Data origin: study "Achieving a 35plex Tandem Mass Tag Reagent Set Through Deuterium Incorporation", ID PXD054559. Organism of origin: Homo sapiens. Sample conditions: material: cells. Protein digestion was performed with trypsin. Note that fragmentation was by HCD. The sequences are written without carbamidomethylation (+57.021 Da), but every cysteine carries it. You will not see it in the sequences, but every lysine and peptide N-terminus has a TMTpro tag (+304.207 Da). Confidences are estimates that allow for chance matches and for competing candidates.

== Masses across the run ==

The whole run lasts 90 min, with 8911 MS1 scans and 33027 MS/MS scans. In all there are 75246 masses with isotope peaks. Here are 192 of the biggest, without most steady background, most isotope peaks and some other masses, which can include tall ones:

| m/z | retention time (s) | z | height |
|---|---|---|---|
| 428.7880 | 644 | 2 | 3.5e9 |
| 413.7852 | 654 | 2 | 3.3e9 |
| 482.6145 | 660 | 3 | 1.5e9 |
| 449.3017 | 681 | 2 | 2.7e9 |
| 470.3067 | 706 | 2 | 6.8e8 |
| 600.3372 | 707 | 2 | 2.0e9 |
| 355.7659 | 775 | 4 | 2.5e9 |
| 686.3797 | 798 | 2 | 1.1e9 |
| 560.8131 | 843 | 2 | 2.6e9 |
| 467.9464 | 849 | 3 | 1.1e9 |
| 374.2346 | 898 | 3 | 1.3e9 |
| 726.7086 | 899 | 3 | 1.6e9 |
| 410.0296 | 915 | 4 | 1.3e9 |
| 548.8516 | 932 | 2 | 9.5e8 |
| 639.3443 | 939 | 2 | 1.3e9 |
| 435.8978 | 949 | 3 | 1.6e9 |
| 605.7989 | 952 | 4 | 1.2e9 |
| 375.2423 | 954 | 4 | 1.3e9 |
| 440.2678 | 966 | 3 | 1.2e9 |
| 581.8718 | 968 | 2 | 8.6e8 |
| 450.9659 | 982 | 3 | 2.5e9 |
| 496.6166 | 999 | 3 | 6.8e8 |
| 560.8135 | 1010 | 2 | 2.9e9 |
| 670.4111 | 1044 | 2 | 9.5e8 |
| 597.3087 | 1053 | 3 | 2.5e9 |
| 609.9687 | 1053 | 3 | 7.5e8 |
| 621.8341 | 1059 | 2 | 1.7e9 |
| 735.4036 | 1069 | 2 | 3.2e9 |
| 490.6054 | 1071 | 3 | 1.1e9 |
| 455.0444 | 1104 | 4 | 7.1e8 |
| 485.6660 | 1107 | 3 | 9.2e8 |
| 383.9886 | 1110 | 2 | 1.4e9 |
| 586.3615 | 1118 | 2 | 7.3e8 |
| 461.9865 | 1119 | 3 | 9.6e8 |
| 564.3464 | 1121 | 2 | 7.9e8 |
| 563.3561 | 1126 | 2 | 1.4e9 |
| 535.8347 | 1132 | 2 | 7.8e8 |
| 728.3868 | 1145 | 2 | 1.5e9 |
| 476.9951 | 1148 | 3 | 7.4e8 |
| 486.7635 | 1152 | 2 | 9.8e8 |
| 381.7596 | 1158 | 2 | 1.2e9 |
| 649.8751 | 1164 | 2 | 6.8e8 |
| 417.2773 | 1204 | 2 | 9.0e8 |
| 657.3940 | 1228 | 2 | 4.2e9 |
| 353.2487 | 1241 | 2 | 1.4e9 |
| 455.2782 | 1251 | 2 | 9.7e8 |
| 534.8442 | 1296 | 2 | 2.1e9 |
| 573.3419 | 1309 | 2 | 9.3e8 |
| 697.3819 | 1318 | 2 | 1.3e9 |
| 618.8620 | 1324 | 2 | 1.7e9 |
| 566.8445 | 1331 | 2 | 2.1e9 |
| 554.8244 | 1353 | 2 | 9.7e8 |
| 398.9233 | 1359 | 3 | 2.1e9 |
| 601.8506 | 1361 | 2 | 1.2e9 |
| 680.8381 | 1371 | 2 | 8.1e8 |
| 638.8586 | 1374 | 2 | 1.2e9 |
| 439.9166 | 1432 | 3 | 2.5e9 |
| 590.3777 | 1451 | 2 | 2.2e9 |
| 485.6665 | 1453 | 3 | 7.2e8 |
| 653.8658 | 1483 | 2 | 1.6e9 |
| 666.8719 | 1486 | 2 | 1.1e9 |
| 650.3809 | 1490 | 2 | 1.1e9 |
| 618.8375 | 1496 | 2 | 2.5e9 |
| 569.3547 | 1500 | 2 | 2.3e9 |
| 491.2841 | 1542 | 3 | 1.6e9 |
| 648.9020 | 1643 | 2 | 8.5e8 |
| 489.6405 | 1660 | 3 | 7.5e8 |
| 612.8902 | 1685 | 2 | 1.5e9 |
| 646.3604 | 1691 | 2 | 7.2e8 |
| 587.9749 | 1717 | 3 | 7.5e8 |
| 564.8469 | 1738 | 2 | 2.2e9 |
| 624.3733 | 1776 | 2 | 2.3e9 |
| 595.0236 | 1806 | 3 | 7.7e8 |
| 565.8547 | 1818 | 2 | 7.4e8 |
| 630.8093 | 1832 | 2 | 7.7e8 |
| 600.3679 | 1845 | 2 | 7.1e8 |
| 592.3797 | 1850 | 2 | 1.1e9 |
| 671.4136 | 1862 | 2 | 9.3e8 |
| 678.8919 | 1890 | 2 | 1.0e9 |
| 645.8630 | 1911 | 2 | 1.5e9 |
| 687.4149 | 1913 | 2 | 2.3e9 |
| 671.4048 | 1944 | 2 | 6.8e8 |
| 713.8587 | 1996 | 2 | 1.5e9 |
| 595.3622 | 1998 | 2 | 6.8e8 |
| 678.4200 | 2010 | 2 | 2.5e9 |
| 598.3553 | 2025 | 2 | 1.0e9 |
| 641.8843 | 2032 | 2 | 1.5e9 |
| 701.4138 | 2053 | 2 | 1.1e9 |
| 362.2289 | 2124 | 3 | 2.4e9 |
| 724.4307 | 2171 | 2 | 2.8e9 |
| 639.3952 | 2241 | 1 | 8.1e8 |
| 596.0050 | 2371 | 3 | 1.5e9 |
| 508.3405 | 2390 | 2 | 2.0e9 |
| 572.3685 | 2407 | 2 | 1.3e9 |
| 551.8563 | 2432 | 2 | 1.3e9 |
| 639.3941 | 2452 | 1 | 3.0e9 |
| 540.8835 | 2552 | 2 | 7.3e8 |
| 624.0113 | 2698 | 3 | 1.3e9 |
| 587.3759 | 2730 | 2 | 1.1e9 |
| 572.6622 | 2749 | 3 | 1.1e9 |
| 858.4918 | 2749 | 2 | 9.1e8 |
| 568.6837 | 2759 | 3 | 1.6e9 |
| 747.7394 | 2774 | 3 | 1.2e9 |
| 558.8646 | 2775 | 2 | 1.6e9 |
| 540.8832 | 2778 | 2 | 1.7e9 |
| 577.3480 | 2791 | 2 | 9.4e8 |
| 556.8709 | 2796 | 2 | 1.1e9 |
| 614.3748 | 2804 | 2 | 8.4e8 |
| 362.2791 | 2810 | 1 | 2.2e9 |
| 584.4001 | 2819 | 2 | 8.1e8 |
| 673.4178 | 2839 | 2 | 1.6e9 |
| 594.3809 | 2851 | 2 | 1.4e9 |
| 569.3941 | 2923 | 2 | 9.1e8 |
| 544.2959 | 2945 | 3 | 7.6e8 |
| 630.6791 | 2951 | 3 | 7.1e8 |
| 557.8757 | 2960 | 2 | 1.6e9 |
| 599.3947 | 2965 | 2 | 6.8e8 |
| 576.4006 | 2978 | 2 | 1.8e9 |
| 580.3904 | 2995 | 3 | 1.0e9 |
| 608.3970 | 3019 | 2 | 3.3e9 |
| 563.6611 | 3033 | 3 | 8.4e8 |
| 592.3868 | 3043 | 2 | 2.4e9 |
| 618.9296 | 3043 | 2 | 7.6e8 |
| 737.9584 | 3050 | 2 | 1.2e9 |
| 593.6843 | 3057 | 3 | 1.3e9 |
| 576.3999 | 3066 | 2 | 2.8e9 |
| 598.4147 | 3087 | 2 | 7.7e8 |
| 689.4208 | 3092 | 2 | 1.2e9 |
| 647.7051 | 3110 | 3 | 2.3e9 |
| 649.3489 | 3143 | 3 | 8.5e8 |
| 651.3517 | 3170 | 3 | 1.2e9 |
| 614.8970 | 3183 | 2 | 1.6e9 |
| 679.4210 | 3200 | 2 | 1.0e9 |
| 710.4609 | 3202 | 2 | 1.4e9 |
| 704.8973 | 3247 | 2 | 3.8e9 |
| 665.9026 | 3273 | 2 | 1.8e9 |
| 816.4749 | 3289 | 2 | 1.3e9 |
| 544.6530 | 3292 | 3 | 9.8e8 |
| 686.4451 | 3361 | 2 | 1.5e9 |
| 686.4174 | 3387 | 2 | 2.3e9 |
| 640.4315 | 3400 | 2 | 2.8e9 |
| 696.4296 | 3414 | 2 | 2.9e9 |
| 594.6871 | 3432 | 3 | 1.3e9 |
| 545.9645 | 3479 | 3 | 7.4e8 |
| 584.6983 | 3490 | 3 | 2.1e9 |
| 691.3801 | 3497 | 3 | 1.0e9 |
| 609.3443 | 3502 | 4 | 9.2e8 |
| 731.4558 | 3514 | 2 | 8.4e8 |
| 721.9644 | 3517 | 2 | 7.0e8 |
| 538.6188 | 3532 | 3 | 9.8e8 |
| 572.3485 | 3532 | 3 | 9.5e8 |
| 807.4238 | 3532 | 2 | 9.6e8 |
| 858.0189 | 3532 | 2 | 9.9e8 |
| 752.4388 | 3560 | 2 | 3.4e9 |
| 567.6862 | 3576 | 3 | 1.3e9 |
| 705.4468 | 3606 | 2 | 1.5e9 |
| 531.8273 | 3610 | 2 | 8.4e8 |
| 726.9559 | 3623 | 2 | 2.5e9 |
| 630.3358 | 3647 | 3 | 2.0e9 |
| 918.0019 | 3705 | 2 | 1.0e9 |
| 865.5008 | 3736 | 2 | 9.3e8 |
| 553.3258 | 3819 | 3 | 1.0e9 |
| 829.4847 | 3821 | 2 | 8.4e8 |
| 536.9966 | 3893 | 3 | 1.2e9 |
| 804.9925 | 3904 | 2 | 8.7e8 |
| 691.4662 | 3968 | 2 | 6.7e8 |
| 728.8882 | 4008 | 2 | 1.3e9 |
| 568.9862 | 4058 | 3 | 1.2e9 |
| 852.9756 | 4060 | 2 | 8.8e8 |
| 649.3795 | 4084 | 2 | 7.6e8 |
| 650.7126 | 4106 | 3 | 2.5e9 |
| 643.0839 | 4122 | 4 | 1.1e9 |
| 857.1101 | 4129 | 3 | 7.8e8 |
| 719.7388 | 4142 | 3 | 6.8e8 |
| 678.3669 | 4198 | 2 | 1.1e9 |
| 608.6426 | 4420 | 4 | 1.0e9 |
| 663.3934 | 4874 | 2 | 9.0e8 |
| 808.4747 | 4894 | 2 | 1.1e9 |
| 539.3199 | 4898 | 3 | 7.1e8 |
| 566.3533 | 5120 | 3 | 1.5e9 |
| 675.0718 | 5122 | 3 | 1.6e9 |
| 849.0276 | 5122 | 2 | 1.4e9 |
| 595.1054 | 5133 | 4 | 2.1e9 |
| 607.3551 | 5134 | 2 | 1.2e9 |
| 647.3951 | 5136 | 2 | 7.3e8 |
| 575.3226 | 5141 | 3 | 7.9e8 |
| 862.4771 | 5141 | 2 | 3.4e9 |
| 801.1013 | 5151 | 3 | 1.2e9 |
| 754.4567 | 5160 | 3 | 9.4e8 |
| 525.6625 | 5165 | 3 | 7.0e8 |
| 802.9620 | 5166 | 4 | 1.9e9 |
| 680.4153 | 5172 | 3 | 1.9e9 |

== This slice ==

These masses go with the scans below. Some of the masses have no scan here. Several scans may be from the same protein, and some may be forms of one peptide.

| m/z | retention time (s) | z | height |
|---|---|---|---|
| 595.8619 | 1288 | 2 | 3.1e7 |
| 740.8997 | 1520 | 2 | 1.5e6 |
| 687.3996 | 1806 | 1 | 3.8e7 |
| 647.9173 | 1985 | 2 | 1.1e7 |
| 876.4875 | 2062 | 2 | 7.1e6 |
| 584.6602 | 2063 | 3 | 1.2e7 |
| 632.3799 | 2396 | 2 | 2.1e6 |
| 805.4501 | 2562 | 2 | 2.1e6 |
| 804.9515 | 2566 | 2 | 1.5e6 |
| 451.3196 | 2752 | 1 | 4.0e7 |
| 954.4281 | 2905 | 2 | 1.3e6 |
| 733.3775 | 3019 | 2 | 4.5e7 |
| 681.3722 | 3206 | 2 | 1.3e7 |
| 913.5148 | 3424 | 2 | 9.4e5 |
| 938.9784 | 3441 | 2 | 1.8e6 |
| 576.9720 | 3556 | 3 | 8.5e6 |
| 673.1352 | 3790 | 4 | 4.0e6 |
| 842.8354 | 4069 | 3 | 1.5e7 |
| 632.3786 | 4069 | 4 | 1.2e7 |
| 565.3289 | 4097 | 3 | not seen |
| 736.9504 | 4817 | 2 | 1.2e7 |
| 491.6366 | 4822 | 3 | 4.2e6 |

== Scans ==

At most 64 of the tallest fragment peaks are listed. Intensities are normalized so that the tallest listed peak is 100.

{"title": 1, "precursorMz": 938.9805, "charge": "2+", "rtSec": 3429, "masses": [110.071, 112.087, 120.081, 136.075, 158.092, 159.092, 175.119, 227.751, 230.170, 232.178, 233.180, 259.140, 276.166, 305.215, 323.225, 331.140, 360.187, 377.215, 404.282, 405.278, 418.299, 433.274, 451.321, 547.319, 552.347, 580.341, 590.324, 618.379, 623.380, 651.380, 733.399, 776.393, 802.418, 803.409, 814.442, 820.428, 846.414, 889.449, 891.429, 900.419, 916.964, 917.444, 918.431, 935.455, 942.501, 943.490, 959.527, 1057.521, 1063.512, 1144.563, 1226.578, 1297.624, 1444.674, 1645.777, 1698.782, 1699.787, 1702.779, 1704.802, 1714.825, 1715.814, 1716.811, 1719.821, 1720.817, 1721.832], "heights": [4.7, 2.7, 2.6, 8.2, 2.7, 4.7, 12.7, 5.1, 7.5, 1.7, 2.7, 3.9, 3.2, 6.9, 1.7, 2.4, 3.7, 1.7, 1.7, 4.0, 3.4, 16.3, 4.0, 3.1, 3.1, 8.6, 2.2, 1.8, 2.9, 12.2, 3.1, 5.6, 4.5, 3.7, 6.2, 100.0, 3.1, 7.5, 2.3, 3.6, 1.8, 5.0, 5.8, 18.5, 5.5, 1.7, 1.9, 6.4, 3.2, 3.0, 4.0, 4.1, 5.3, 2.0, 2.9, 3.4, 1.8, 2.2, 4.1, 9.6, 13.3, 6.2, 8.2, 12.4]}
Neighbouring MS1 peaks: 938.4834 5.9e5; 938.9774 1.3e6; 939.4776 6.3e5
Leading candidate: QFAYQN(+0.98)SWGLTTR - 0.99
From: Bifunctional glutamate/proline--tRNA ligase (EPRS1, P07814)
Fragment assignments: 112.09 (immonium R-NH3), 120.08 (immonium F), 136.08 (immonium Y), 158.09 (y1-NH3+), 159.09 (immonium W), 175.12 (y1+), 259.14 (y2-NH3+), 276.17 (y2+), 305.22 (intact tag), 331.14 (SWG internal), 360.19 (y3-NH3+), 377.22 (y3+), 405.28 (a1+), 433.27 (b1+), 547.32 (y5+), 552.35 (a2+), 580.34 (b2+), 623.38 (a3+), 651.38 (b3+), 733.40 (y6+), 802.42 (y7-H2O+), 803.41 (y7-NH3+), 814.44 (b4+), 820.43 (y7+), 917.44 (y8-H2O+), 918.43 (y8-NH3+), 935.46 (y8+), 942.50 (b5+), 1057.52 (b6+), 1063.51 (y9+), 1144.56 (b7+), 1226.58 (y10+), 1297.62 (y11+), 1444.67 (y12+)

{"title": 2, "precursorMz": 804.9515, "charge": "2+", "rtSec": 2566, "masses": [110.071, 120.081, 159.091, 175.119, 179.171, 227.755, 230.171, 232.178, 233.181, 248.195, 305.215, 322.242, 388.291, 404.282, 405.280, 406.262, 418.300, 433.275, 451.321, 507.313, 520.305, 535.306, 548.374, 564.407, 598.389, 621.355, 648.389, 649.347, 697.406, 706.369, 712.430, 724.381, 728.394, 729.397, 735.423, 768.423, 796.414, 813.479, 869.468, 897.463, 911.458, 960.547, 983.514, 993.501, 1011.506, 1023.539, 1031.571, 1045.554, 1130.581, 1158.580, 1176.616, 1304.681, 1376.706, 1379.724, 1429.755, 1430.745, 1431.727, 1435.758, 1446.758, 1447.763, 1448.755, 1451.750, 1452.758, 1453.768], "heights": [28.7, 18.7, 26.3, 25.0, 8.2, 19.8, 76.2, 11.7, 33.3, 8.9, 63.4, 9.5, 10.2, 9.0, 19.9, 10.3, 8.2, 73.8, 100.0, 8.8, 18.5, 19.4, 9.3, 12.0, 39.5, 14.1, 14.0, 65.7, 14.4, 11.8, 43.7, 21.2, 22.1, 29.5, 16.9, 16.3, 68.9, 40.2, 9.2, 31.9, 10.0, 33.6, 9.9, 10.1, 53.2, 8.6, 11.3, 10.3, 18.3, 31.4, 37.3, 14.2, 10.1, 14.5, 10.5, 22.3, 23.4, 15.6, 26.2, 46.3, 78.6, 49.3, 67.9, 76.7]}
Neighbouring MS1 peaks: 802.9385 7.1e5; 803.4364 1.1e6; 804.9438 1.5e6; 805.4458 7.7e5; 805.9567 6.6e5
Leading candidate: QSEFTNFK - 0.99
From: Synaptojanin-2 (SYNJ2, O15056)
Fragment assignments: 120.08 (immonium F), 305.22 (intact tag), 405.28 (a1+), 433.28 (b1+), 451.32 (y1+), 520.31 (b2+), 598.39 (y2+), 621.36 (a3+), 649.35 (b3+), 712.43 (y3+), 768.42 (a4+), 796.41 (b4+), 813.48 (y4+), 869.47 (a5+), 897.46 (b5+), 960.55 (y5+), 983.51 (a6+), 993.50 (b6-H2O+), 1011.51 (b6+), 1130.58 (a7+), 1158.58 (b7+), 1176.62 (y7+)

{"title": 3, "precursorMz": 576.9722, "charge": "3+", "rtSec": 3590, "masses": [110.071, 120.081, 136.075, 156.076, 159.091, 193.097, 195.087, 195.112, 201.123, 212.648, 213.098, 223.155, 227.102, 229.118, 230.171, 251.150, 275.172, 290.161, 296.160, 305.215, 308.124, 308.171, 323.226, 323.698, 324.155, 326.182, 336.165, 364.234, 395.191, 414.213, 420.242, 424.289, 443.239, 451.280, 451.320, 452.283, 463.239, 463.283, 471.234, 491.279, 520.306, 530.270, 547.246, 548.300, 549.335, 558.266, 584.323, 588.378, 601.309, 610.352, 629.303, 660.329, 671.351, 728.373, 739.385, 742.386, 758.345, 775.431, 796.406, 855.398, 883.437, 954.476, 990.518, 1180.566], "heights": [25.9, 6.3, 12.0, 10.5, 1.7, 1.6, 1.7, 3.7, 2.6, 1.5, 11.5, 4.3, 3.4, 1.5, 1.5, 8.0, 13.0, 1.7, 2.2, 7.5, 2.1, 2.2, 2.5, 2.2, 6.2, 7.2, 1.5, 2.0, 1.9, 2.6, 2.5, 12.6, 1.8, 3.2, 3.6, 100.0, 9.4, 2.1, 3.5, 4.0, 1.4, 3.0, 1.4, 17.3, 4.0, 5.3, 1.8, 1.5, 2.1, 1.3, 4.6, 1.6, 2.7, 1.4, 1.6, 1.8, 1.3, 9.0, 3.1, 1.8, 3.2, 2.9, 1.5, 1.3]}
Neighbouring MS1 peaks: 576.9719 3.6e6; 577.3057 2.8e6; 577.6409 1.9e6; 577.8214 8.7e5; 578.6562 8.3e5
Leading candidate: FPPEASGYLHIGH - 0.99
From: Bifunctional glutamate/proline--tRNA ligase (EPRS1, P07814)
Fragment assignments: 110.07 (immonium H), 120.08 (immonium F), 136.08 (immonium Y), 156.08 (y1+), 195.09 (y2-H2O+), 195.11 (PP internal), 213.10 (y2+), 223.16 (LH-CO internal), 227.10 (PE internal), 251.15 (LH internal), 305.22 (intact tag), 308.12 (SGY internal), 308.17 (y3-H2O+), 324.16 (PPE internal), 326.18 (y3+), 364.23 (LHI internal), 395.19 (PPEA internal), 414.21 (YLH internal), 424.29 (a1+), 452.28 (b1+), 463.24 (y4+), 471.23 (GYLH internal), 549.34 (b2+), 739.39 (y6+), 775.43 (b4+), 796.41 (y7+), 883.44 (y8+), 954.48 (y9+), 990.52 (b7+), 1180.57 (y11+)

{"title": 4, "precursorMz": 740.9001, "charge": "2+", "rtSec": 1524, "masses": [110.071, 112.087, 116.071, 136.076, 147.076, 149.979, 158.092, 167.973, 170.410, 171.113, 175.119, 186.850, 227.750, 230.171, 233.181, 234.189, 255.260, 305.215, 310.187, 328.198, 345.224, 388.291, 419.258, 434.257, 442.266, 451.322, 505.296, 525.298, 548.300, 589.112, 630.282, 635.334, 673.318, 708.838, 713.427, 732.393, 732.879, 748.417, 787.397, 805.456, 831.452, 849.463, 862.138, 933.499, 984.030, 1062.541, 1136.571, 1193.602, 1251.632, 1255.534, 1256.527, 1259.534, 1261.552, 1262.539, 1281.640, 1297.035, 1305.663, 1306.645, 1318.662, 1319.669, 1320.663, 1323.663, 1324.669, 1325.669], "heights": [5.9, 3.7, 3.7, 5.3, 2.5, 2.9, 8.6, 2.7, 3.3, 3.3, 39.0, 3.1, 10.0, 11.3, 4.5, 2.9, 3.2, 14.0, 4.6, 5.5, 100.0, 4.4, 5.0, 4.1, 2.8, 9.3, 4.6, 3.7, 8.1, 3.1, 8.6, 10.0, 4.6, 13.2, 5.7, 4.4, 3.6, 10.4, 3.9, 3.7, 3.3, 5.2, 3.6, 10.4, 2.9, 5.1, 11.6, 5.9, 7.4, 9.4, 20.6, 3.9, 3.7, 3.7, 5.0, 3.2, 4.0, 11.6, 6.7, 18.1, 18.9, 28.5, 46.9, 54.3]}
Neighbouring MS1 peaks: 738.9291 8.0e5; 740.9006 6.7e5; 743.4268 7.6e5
Leading candidate: NESLTATDGLR - 0.99
From: SH3 and PX domain-containing protein 2A (SH3PXD2A, Q5TCZ1)
Fragment assignments: 112.09 (immonium R-NH3), 158.09 (y1-NH3+), 175.12 (y1+), 305.22 (intact tag), 328.20 (y3-NH3+), 345.22 (y3+), 419.26 (b1+), 548.30 (b2+), 635.33 (b3+), 732.39 (p-NH3++), 748.42 (b4+), 831.45 (b5-H2O+), 849.46 (b5+), 933.50 (y9+), 1062.54 (y10+), 1136.57 (b8+), 1193.60 (b9+)

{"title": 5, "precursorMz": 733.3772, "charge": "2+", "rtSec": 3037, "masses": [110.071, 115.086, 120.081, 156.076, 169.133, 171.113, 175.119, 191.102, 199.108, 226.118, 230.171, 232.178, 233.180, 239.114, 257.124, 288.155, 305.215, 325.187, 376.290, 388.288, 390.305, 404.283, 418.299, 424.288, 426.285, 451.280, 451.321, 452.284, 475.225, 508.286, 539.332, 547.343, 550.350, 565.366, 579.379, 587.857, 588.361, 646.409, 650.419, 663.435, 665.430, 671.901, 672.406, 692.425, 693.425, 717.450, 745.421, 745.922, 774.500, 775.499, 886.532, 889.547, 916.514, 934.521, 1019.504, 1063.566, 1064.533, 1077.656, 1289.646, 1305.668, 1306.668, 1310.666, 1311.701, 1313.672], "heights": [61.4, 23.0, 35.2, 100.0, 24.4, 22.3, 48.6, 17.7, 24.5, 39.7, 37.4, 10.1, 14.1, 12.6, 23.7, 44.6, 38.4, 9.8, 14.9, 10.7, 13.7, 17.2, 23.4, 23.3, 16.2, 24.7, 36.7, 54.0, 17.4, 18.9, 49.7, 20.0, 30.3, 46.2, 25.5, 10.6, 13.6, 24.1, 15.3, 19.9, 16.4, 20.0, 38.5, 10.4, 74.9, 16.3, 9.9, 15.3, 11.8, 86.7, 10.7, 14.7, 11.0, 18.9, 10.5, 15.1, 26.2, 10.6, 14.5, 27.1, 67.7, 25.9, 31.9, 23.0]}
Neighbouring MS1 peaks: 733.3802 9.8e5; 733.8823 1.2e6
Leading candidate: LEVAESEFTH - 0.99
From: Phosphatidylinositol 4-phosphate 5-kinase type-1 alpha (PIP5K1A, Q99755)
Fragment assignments: 110.07 (immonium H), 120.08 (immonium F), 156.08 (y1+), 239.11 (y2-H2O+), 257.12 (y2+), 305.22 (intact tag), 390.31 (a1+), 418.30 (b1+), 547.34 (b2+), 646.41 (b3+), 717.45 (b4+), 1310.67 (b9+)

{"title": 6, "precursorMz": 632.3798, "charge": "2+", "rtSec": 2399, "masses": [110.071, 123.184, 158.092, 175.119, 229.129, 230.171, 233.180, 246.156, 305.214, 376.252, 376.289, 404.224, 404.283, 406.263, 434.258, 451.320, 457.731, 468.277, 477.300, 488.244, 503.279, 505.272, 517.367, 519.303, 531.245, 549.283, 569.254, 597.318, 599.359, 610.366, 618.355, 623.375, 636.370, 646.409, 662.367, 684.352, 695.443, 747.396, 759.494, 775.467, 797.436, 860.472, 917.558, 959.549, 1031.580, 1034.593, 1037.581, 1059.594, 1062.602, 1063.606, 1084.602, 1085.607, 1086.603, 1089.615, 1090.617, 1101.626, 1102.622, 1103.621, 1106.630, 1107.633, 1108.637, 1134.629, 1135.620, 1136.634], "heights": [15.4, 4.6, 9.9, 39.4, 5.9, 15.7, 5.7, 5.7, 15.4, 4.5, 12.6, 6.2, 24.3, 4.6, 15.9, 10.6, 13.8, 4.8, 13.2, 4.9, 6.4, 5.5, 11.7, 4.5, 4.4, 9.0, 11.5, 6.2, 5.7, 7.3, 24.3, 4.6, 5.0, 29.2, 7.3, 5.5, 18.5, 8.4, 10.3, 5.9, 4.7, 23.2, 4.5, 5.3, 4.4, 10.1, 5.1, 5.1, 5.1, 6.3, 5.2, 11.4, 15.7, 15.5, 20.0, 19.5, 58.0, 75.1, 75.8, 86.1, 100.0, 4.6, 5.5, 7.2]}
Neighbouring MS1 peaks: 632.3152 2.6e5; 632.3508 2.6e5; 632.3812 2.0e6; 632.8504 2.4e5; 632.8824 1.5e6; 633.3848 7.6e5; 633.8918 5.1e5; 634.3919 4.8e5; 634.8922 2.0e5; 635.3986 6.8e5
Leading candidate: VIELTGTAR - 0.90
From: Coiled-coil domain-containing protein 18 (CCDC18, Q5T9S5)
Fragment assignments: 158.09 (y1-NH3+), 175.12 (y1+), 229.13 (y2-NH3+), 246.16 (y2+), 305.21 (intact tag), 376.29 (a1+), 404.22 (y4+), 404.28 (b1+), 488.24 (y5-NH3+), 505.27 (y5+), 517.37 (b2+), 618.36 (y6+), 623.38 (p-H2O++), 646.41 (b3+), 747.40 (y7+), 759.49 (b4+), 860.47 (y8+), 917.56 (b6+)

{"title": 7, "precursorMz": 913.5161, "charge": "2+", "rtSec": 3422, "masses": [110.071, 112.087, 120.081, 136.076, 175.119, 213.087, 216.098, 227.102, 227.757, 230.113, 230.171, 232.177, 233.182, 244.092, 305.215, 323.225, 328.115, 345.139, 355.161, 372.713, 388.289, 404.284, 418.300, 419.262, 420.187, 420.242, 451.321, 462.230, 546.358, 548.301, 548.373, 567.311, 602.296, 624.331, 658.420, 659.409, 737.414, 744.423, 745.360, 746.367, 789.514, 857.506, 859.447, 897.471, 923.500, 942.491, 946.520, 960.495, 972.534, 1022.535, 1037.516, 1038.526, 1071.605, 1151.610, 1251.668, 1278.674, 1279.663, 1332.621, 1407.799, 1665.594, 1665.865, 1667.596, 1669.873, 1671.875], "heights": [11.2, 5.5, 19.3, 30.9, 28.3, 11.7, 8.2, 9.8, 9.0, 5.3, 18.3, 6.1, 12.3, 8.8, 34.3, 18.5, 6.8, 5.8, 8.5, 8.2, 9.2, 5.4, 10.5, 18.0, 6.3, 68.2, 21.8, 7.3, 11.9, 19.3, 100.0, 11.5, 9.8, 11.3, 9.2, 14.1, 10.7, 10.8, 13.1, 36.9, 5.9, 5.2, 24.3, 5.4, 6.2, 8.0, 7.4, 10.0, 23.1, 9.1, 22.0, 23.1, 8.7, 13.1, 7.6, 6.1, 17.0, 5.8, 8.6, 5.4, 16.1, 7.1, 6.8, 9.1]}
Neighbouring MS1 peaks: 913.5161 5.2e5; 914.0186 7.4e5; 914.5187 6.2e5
Leading candidate: N(+0.98)FGIGQDIQPK - 0.98
From: Large ribosomal subunit protein eL8 (RPL7A, P62424)
Fragment assignments: 120.08 (immonium F), 305.22 (intact tag), 420.24 (b1+), 451.32 (y1+), 548.37 (y2+), 567.31 (b2+), 624.33 (b3+), 658.42 (y3-H2O+), 659.41 (y3-NH3+), 737.41 (b4+), 789.51 (y4+), 1037.52 (b7+), 1038.53 (b7+ isotope), 1071.61 (y7-H2O+), 1278.67 (b9+)

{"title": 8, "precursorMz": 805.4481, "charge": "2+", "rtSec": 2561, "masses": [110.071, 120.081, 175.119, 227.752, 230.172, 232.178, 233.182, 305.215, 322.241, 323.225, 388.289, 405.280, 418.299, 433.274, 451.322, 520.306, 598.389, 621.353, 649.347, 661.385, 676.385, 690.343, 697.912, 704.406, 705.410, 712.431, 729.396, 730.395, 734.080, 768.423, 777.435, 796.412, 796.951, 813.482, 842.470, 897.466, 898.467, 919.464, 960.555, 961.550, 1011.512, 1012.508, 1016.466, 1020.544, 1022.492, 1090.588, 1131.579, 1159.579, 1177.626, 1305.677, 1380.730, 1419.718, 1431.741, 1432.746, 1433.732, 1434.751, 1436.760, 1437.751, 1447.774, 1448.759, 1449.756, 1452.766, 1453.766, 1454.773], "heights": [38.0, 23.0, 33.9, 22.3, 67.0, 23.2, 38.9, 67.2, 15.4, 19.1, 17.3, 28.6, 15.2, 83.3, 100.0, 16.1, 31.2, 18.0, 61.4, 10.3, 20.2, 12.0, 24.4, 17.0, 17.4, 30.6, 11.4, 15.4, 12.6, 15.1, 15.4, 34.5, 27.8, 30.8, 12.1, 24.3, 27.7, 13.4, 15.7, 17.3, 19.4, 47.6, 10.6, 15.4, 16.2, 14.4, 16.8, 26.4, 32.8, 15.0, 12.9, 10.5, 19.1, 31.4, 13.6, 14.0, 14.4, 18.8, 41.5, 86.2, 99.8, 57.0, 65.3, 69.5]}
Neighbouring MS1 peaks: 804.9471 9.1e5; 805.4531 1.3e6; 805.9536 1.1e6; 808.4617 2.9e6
Leading candidate: QSEFTNFK at M+1 - 0.99
From: Synaptojanin-2 (SYNJ2, O15056)
Fragment assignments: 120.08 (immonium F), 305.22 (intact tag), 405.28 (a1+), 433.27 (b1+), 451.32 (y1+), 520.31 (b2+), 598.39 (y2+), 621.35 (a3+), 649.35 (b3+), 712.43 (y3+), 768.42 (a4+), 796.41 (b4+), 813.48 (y4+), 897.47 (b5+), 898.47 (b5+ isotope), 960.56 (y5+), 1011.51 (b6+), 1012.51 (b6+ isotope)

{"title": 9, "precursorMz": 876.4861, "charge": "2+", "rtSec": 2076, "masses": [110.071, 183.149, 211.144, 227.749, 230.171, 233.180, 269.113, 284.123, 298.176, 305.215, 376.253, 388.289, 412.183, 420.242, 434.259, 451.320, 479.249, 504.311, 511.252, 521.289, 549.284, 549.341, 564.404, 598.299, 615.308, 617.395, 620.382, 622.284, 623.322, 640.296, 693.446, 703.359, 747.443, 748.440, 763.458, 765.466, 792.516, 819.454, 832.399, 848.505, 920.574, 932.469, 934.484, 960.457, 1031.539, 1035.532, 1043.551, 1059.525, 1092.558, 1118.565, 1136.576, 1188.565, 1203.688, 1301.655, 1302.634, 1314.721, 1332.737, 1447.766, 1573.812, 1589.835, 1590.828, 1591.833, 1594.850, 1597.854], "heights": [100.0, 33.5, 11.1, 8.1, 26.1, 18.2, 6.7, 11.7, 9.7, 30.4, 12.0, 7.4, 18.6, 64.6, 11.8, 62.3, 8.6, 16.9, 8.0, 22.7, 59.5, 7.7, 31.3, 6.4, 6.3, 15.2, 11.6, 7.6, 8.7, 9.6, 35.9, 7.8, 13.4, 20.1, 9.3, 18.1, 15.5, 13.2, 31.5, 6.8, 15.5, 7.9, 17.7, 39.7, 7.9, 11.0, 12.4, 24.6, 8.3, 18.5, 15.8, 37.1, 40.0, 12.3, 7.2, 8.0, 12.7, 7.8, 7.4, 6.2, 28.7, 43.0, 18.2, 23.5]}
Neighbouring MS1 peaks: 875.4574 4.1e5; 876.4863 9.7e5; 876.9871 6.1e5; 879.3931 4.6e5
Leading candidate: DEPGEQVELK - 0.99
From: Hypoxia up-regulated protein 1 (HYOU1, Q9Y4L1)
Fragment assignments: 284.12 (EPG internal), 305.22 (intact tag), 412.18 (PGEQ internal), 420.24 (b1+), 451.32 (y1+), 511.25 (PGEQV internal), 521.29 (a2+), 549.28 (b2+), 564.40 (y2+), 640.30 (PGEQVE internal), 693.45 (y3+), 703.36 (b4+), 792.52 (y4+), 832.40 (b5+), 920.57 (y5+), 932.47 (a6+), 960.46 (b6+), 1031.54 (a7+), 1059.53 (b7+), 1188.57 (b8+), 1203.69 (y8+), 1301.66 (b9+), 1314.72 (y9-H2O+), 1332.74 (y9+)

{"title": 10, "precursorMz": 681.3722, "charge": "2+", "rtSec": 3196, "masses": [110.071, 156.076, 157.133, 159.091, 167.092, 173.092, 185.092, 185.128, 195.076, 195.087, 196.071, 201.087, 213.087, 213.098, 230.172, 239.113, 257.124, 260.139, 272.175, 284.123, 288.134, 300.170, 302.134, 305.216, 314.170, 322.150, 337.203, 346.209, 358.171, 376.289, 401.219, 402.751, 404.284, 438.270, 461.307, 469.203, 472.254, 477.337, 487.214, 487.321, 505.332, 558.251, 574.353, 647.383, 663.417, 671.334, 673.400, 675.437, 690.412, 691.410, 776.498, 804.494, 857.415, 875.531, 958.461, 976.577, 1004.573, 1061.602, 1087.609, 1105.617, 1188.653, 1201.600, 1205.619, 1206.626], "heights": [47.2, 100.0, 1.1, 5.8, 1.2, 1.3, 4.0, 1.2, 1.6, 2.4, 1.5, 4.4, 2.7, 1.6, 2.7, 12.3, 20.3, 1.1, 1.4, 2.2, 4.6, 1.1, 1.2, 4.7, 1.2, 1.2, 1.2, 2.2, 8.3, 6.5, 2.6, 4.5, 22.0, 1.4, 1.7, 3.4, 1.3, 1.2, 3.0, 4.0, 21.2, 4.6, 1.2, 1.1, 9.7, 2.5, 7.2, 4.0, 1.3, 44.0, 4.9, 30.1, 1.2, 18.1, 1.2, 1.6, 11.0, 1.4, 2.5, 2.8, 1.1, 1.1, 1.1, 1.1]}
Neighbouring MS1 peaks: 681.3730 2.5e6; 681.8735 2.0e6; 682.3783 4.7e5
Leading candidate: VTWLAETTH - 0.99
From: Bifunctional glutamate/proline--tRNA ligase (EPRS1, P07814)
Fragment assignments: 110.07 (immonium H), 156.08 (y1+), 157.13 (LA-CO internal), 159.09 (immonium W), 173.09 (AE-CO internal), 185.13 (LA internal), 201.09 (AE internal), 239.11 (y2-H2O+), 257.12 (y2+), 260.14 (TW-CO internal), 272.18 (WL-CO internal), 284.12 (AET-H2O internal), 288.13 (TW internal), 300.17 (WL internal), 302.13 (AET internal), 305.22 (intact tag), 314.17 (LAE internal), 358.17 (y3+), 376.29 (a1+), 401.22 (TWL internal), 404.28 (b1+), 469.20 (y4-H2O+), 472.25 (TWLA internal), 477.34 (a2+), 487.21 (y4+), 487.32 (b2-H2O+), 505.33 (b2+), 558.25 (y5+), 663.42 (a3+), 671.33 (y6+), 673.40 (b3-H2O+), 691.41 (b3+), 776.50 (a4+), 804.49 (b4+), 857.42 (y7+), 875.53 (b5+), 958.46 (y8+), 976.58 (a6+), 1004.57 (b6+), 1087.61 (b7-H2O+), 1105.62 (b7+), 1188.65 (b8-H2O+)

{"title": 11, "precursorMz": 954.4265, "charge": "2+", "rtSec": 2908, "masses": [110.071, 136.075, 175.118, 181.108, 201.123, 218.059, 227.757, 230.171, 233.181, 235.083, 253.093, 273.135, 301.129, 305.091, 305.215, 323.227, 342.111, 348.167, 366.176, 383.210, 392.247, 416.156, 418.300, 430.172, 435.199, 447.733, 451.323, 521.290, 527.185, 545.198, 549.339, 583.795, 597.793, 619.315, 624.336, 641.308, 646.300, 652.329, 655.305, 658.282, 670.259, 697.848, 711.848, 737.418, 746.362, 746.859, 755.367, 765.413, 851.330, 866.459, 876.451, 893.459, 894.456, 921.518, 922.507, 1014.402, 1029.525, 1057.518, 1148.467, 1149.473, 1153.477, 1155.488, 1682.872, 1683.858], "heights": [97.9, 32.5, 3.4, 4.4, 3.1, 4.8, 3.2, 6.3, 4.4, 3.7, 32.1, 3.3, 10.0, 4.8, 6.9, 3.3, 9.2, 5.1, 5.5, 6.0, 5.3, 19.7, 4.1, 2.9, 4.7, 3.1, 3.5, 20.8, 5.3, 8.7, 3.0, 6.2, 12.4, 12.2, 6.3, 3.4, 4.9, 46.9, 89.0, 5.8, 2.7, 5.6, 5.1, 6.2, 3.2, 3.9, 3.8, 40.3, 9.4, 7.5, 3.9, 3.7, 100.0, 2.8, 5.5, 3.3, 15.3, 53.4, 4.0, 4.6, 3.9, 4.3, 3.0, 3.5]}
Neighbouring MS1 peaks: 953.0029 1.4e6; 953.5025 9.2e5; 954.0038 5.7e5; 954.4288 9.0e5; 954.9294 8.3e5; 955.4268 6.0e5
Leading candidate: SEMIEYHDISGCY - 0.99
From: Bifunctional glutamate/proline--tRNA ligase (EPRS1, P07814)
Fragment assignments: 110.07 (immonium H), 136.08 (immonium Y), 201.12 (IS internal), 218.06 (GC internal), 253.09 (HD internal), 273.14 (YH-CO internal), 301.13 (YH internal), 305.09 (SGC internal), 305.22 (intact tag), 342.11 (y2+), 366.18 (HDI internal), 392.25 (b1+), 416.16 (YHD internal), 430.17 (EYH internal), 521.29 (b2+), 545.20 (EYHD internal), 597.79 (b7++), 624.34 (a3+), 646.30 (b8-H2O++), 652.33 (b3+), 655.31 (b8++), 711.85 (b9++), 737.42 (a4+), 746.36 (b10-H2O++), 746.86 (b10-H2O++ isotope), 755.37 (b10++), 765.41 (b4+), 851.33 (y7+), 866.46 (a5+), 876.45 (b5-H2O+), 894.46 (b5+), 1014.40 (y8+), 1029.53 (a6+), 1057.52 (b6+)

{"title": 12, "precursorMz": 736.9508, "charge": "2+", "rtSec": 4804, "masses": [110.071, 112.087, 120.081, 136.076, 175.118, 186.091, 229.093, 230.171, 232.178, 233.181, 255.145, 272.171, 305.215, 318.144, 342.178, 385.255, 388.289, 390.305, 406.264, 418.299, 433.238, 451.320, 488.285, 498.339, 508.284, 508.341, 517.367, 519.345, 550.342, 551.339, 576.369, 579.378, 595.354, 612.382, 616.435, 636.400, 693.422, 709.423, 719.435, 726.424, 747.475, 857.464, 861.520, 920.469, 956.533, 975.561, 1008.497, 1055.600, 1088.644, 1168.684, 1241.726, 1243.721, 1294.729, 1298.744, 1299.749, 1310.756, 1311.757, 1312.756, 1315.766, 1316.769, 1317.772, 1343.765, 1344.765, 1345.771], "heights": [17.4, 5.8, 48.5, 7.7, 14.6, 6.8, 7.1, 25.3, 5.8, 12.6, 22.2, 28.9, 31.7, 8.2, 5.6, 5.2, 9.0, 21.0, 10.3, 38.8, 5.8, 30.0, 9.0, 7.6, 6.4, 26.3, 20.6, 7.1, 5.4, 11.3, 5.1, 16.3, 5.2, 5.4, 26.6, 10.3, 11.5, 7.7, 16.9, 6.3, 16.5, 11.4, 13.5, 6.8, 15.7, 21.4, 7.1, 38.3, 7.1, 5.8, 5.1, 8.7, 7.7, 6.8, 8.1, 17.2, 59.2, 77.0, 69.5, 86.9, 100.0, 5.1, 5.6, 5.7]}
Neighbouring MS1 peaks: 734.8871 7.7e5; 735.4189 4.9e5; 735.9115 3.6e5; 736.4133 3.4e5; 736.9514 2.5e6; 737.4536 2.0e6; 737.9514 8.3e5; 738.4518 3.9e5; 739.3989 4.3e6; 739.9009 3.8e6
Leading candidate: IVVMNNLLPR - 0.99
From: Phosphatidylinositol 4-phosphate 5-kinase type-1 alpha (PIP5K1A, Q99755) (or a close relative)
Fragment assignments: 112.09 (immonium R-NH3), 175.12 (y1+), 255.15 (y2-NH3+), 272.17 (y2+), 305.22 (intact tag), 342.18 (NNL internal), 385.26 (y3+), 390.31 (a1+), 418.30 (b1+), 498.34 (y4+), 517.37 (b2+), 595.35 (y5-NH3+), 612.38 (y5+), 616.44 (b3+), 726.42 (y6+), 747.48 (b4+), 857.46 (y7+), 861.52 (b5+), 956.53 (y8+), 975.56 (b6+), 1055.60 (y9+), 1088.64 (b7+)

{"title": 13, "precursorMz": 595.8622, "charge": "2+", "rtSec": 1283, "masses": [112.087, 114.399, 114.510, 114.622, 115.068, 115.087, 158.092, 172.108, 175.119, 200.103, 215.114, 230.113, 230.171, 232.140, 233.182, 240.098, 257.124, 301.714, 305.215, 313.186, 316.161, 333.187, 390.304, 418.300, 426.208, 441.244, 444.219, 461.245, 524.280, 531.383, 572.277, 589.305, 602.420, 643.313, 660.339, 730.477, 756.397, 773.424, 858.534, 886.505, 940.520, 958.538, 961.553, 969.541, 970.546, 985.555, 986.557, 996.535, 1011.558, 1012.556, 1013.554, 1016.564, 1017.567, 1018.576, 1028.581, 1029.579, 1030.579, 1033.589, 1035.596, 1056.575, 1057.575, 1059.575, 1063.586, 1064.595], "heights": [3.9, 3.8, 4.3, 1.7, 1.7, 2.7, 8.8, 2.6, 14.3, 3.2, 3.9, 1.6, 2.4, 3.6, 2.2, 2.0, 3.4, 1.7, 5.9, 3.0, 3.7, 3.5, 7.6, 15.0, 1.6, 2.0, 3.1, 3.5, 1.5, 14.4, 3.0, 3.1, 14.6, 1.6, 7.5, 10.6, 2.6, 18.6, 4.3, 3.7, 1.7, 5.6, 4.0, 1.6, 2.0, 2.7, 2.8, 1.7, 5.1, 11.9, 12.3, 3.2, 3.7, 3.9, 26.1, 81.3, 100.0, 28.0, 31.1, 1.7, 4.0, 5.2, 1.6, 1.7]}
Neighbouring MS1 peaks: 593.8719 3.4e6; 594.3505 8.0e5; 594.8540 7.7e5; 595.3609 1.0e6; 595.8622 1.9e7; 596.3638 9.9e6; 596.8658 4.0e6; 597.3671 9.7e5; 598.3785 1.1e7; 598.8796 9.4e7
Leading candidate: ILAQQTGR - 0.99
From: sn-1-specific diacylglycerol lipase ABHD11 (ABHD11, Q8NFV4)
Fragment assignments: 112.09 (immonium R-NH3), 158.09 (y1-NH3+), 175.12 (y1+), 215.11 (y2-NH3+), 232.14 (y2+), 305.22 (intact tag), 313.19 (LAQ internal), 316.16 (y3-NH3+), 333.19 (y3+), 390.30 (a1+), 418.30 (b1+), 441.24 (LAQQ internal), 444.22 (y4-NH3+), 461.25 (y4+), 531.38 (b2+), 572.28 (y5-NH3+), 589.31 (y5+), 602.42 (b3+), 643.31 (y6-NH3+), 660.34 (y6+), 730.48 (b4+), 756.40 (y7-NH3+), 773.42 (y7+), 858.53 (b5+)

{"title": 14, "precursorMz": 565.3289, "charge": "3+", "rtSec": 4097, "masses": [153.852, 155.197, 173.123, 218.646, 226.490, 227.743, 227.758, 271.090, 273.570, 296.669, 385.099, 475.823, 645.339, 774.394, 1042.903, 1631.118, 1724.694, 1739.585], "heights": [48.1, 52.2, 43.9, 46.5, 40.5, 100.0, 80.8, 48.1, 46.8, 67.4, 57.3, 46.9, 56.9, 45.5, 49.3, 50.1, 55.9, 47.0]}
Leading candidate: no reliable match

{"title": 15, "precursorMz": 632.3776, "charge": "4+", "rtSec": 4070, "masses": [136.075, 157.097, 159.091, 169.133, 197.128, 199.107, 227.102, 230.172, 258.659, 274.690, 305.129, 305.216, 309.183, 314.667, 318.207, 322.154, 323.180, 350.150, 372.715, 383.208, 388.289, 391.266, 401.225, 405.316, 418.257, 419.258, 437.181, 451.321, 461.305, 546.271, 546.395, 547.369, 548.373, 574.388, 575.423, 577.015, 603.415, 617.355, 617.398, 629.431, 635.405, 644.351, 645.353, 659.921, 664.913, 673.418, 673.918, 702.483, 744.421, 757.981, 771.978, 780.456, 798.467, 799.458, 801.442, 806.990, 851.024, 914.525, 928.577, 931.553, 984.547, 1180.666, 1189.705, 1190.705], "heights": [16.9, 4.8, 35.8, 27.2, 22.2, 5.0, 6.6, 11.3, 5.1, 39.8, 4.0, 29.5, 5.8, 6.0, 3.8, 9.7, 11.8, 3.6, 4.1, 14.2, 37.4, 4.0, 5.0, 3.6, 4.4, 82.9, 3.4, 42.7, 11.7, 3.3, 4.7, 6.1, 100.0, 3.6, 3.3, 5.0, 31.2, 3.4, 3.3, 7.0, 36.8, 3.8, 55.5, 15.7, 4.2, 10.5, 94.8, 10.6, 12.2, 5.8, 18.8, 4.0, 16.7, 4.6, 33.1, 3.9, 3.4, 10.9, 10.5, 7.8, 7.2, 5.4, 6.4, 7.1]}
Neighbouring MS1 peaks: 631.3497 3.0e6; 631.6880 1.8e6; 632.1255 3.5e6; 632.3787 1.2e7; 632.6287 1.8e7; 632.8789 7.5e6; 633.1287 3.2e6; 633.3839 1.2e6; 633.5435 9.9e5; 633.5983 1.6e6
Leading candidate: NPEVGLKPVWYSPK - 0.99
From: Bifunctional glutamate/proline--tRNA ligase (EPRS1, P07814)
Fragment assignments: 136.08 (immonium Y), 157.10 (VG internal), 159.09 (immonium W), 169.13 (PV-CO internal), 197.13 (PV internal), 199.11 (PE-CO internal), 227.10 (PE internal), 274.69 (y2++), 305.22 (intact tag), 318.21 (y3++), 322.15 (WY-CO internal), 350.15 (WY internal), 383.21 (PVW internal), 391.27 (a1+), 419.26 (b1+), 437.18 (WYS internal), 451.32 (y1+), 546.27 (PVWY internal), 546.40 (LK internal), 548.37 (y2+), 603.42 (GLK internal), 617.36 (a3+), 617.40 (y3-H2O+), 629.43 (KPV internal), 635.41 (y3+), 645.35 (b3+), 664.91 (b7-H2O++), 673.92 (b7++), 702.48 (VGLK internal), 744.42 (b4+), 771.98 (b9++), 780.46 (y4-H2O+), 798.47 (y4+), 801.44 (b5+), 806.99 (y8++), 914.53 (b6+), 928.58 (PEVGLK internal), 984.55 (y5+), 1180.67 (y7+)

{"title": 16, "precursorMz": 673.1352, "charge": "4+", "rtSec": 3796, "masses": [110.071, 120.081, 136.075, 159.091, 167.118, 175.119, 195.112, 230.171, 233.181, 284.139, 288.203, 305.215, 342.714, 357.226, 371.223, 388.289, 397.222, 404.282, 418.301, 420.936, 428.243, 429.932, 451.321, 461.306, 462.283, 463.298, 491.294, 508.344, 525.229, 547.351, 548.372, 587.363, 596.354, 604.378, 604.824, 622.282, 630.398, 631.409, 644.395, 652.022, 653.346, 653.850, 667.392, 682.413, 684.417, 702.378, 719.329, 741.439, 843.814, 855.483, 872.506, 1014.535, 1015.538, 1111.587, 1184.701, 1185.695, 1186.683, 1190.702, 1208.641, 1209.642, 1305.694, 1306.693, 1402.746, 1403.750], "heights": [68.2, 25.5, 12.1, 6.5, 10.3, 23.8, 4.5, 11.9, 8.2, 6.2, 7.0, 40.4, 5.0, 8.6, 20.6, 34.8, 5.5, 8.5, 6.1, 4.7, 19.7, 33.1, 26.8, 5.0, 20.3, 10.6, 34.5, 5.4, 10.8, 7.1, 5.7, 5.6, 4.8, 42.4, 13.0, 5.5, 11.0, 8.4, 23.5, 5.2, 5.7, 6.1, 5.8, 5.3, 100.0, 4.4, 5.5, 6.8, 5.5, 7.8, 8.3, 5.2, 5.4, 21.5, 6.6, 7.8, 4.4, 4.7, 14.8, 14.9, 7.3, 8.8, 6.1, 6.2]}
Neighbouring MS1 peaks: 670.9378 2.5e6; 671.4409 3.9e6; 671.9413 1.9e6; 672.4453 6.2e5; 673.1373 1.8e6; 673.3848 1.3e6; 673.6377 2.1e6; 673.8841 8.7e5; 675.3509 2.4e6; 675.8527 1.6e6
Leading candidate: WIHNKPPPPNTDPWLLR - 0.99
From: Meiosis regulator and mRNA stability factor 1 (MARF1, Q9Y4F3)
Fragment assignments: 110.07 (immonium H), 159.09 (immonium W), 167.12 (PP-CO internal), 175.12 (y1+), 195.11 (PP internal), 284.14 (PW internal), 288.20 (y2+), 305.22 (intact tag), 342.71 (y5++), 371.22 (b3++), 397.22 (PWL internal), 428.24 (b4++), 429.93 (b5+++), 462.28 (b6+++), 463.30 (a1+), 491.29 (b1+), 525.23 (PPNTD internal), 547.35 (NK internal), 587.36 (y4+), 604.38 (b2+), 604.82 (y10++), 622.28 (PPPNTD internal), 644.40 (b5++), 653.35 (y11++), 653.85 (y11++ isotope), 667.39 (y5-NH3+), 684.42 (y5+), 741.44 (b3+), 855.48 (b4+), 1014.54 (y8+), 1015.54 (y8+ isotope), 1111.59 (y9+), 1208.64 (y10+), 1209.64 (y10+ isotope), 1305.69 (y11+), 1306.69 (y11+ isotope), 1402.75 (y12+), 1403.75 (y12+ isotope)

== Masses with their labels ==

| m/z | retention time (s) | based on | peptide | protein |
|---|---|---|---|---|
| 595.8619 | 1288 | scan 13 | ILAQQTGR | ABHD11 |
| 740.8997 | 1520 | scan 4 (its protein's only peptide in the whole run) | NESLTATDGLR | SH3PXD2A (rests on one peptide) |
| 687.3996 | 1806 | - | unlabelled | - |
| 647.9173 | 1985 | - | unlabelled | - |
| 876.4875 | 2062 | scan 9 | DEPGEQVELK | HYOU1 |
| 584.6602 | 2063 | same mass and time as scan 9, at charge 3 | DEPGEQVELK | HYOU1 |
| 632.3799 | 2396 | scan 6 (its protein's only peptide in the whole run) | VIELTGTAR | CCDC18 (rests on one peptide) |
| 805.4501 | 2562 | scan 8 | QSEFTNFK at M+1 | SYNJ2 |
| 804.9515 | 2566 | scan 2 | QSEFTNFK | SYNJ2 |
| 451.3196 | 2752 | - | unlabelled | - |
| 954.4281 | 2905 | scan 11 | SEMIEYHDISGCY | EPRS1 |
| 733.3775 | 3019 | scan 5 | LEVAESEFTH | PIP5K1A |
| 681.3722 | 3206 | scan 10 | VTWLAETTH | EPRS1 |
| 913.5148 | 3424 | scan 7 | N(+0.98)FGIGQDIQPK | RPL7A |
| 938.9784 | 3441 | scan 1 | QFAYQN(+0.98)SWGLTTR | EPRS1 |
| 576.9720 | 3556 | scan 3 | FPPEASGYLHIGH | EPRS1 |
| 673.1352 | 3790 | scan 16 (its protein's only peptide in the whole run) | WIHNKPPPPNTDPWLLR | MARF1 (rests on one peptide) |
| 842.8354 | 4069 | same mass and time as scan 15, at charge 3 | NPEVGLKPVWYSPK | EPRS1 |
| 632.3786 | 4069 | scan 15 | NPEVGLKPVWYSPK | EPRS1 |
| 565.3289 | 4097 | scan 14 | unlabelled | - |
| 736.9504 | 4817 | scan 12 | IVVMNNLLPR | PIP5K1A (or a close relative) |
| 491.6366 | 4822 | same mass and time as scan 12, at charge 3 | IVVMNNLLPR | PIP5K1A (or a close relative) |

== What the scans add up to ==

- Scans 1, 3, 10, 11 and 15: 5 peptides of Bifunctional glutamate/proline--tRNA ligase (EPRS1, P07814). These scans cover residues 202-214, 536-549, 607-615, 1035-1047 and 1266-1278 of its 1512 residues.
- Scans 5 and 12: 2 peptides of Phosphatidylinositol 4-phosphate 5-kinase type-1 alpha (PIP5K1A, Q99755). These scans cover residues 241-250 and 553-562 of its 562 residues. 1 of the peptides could also come from a close relative.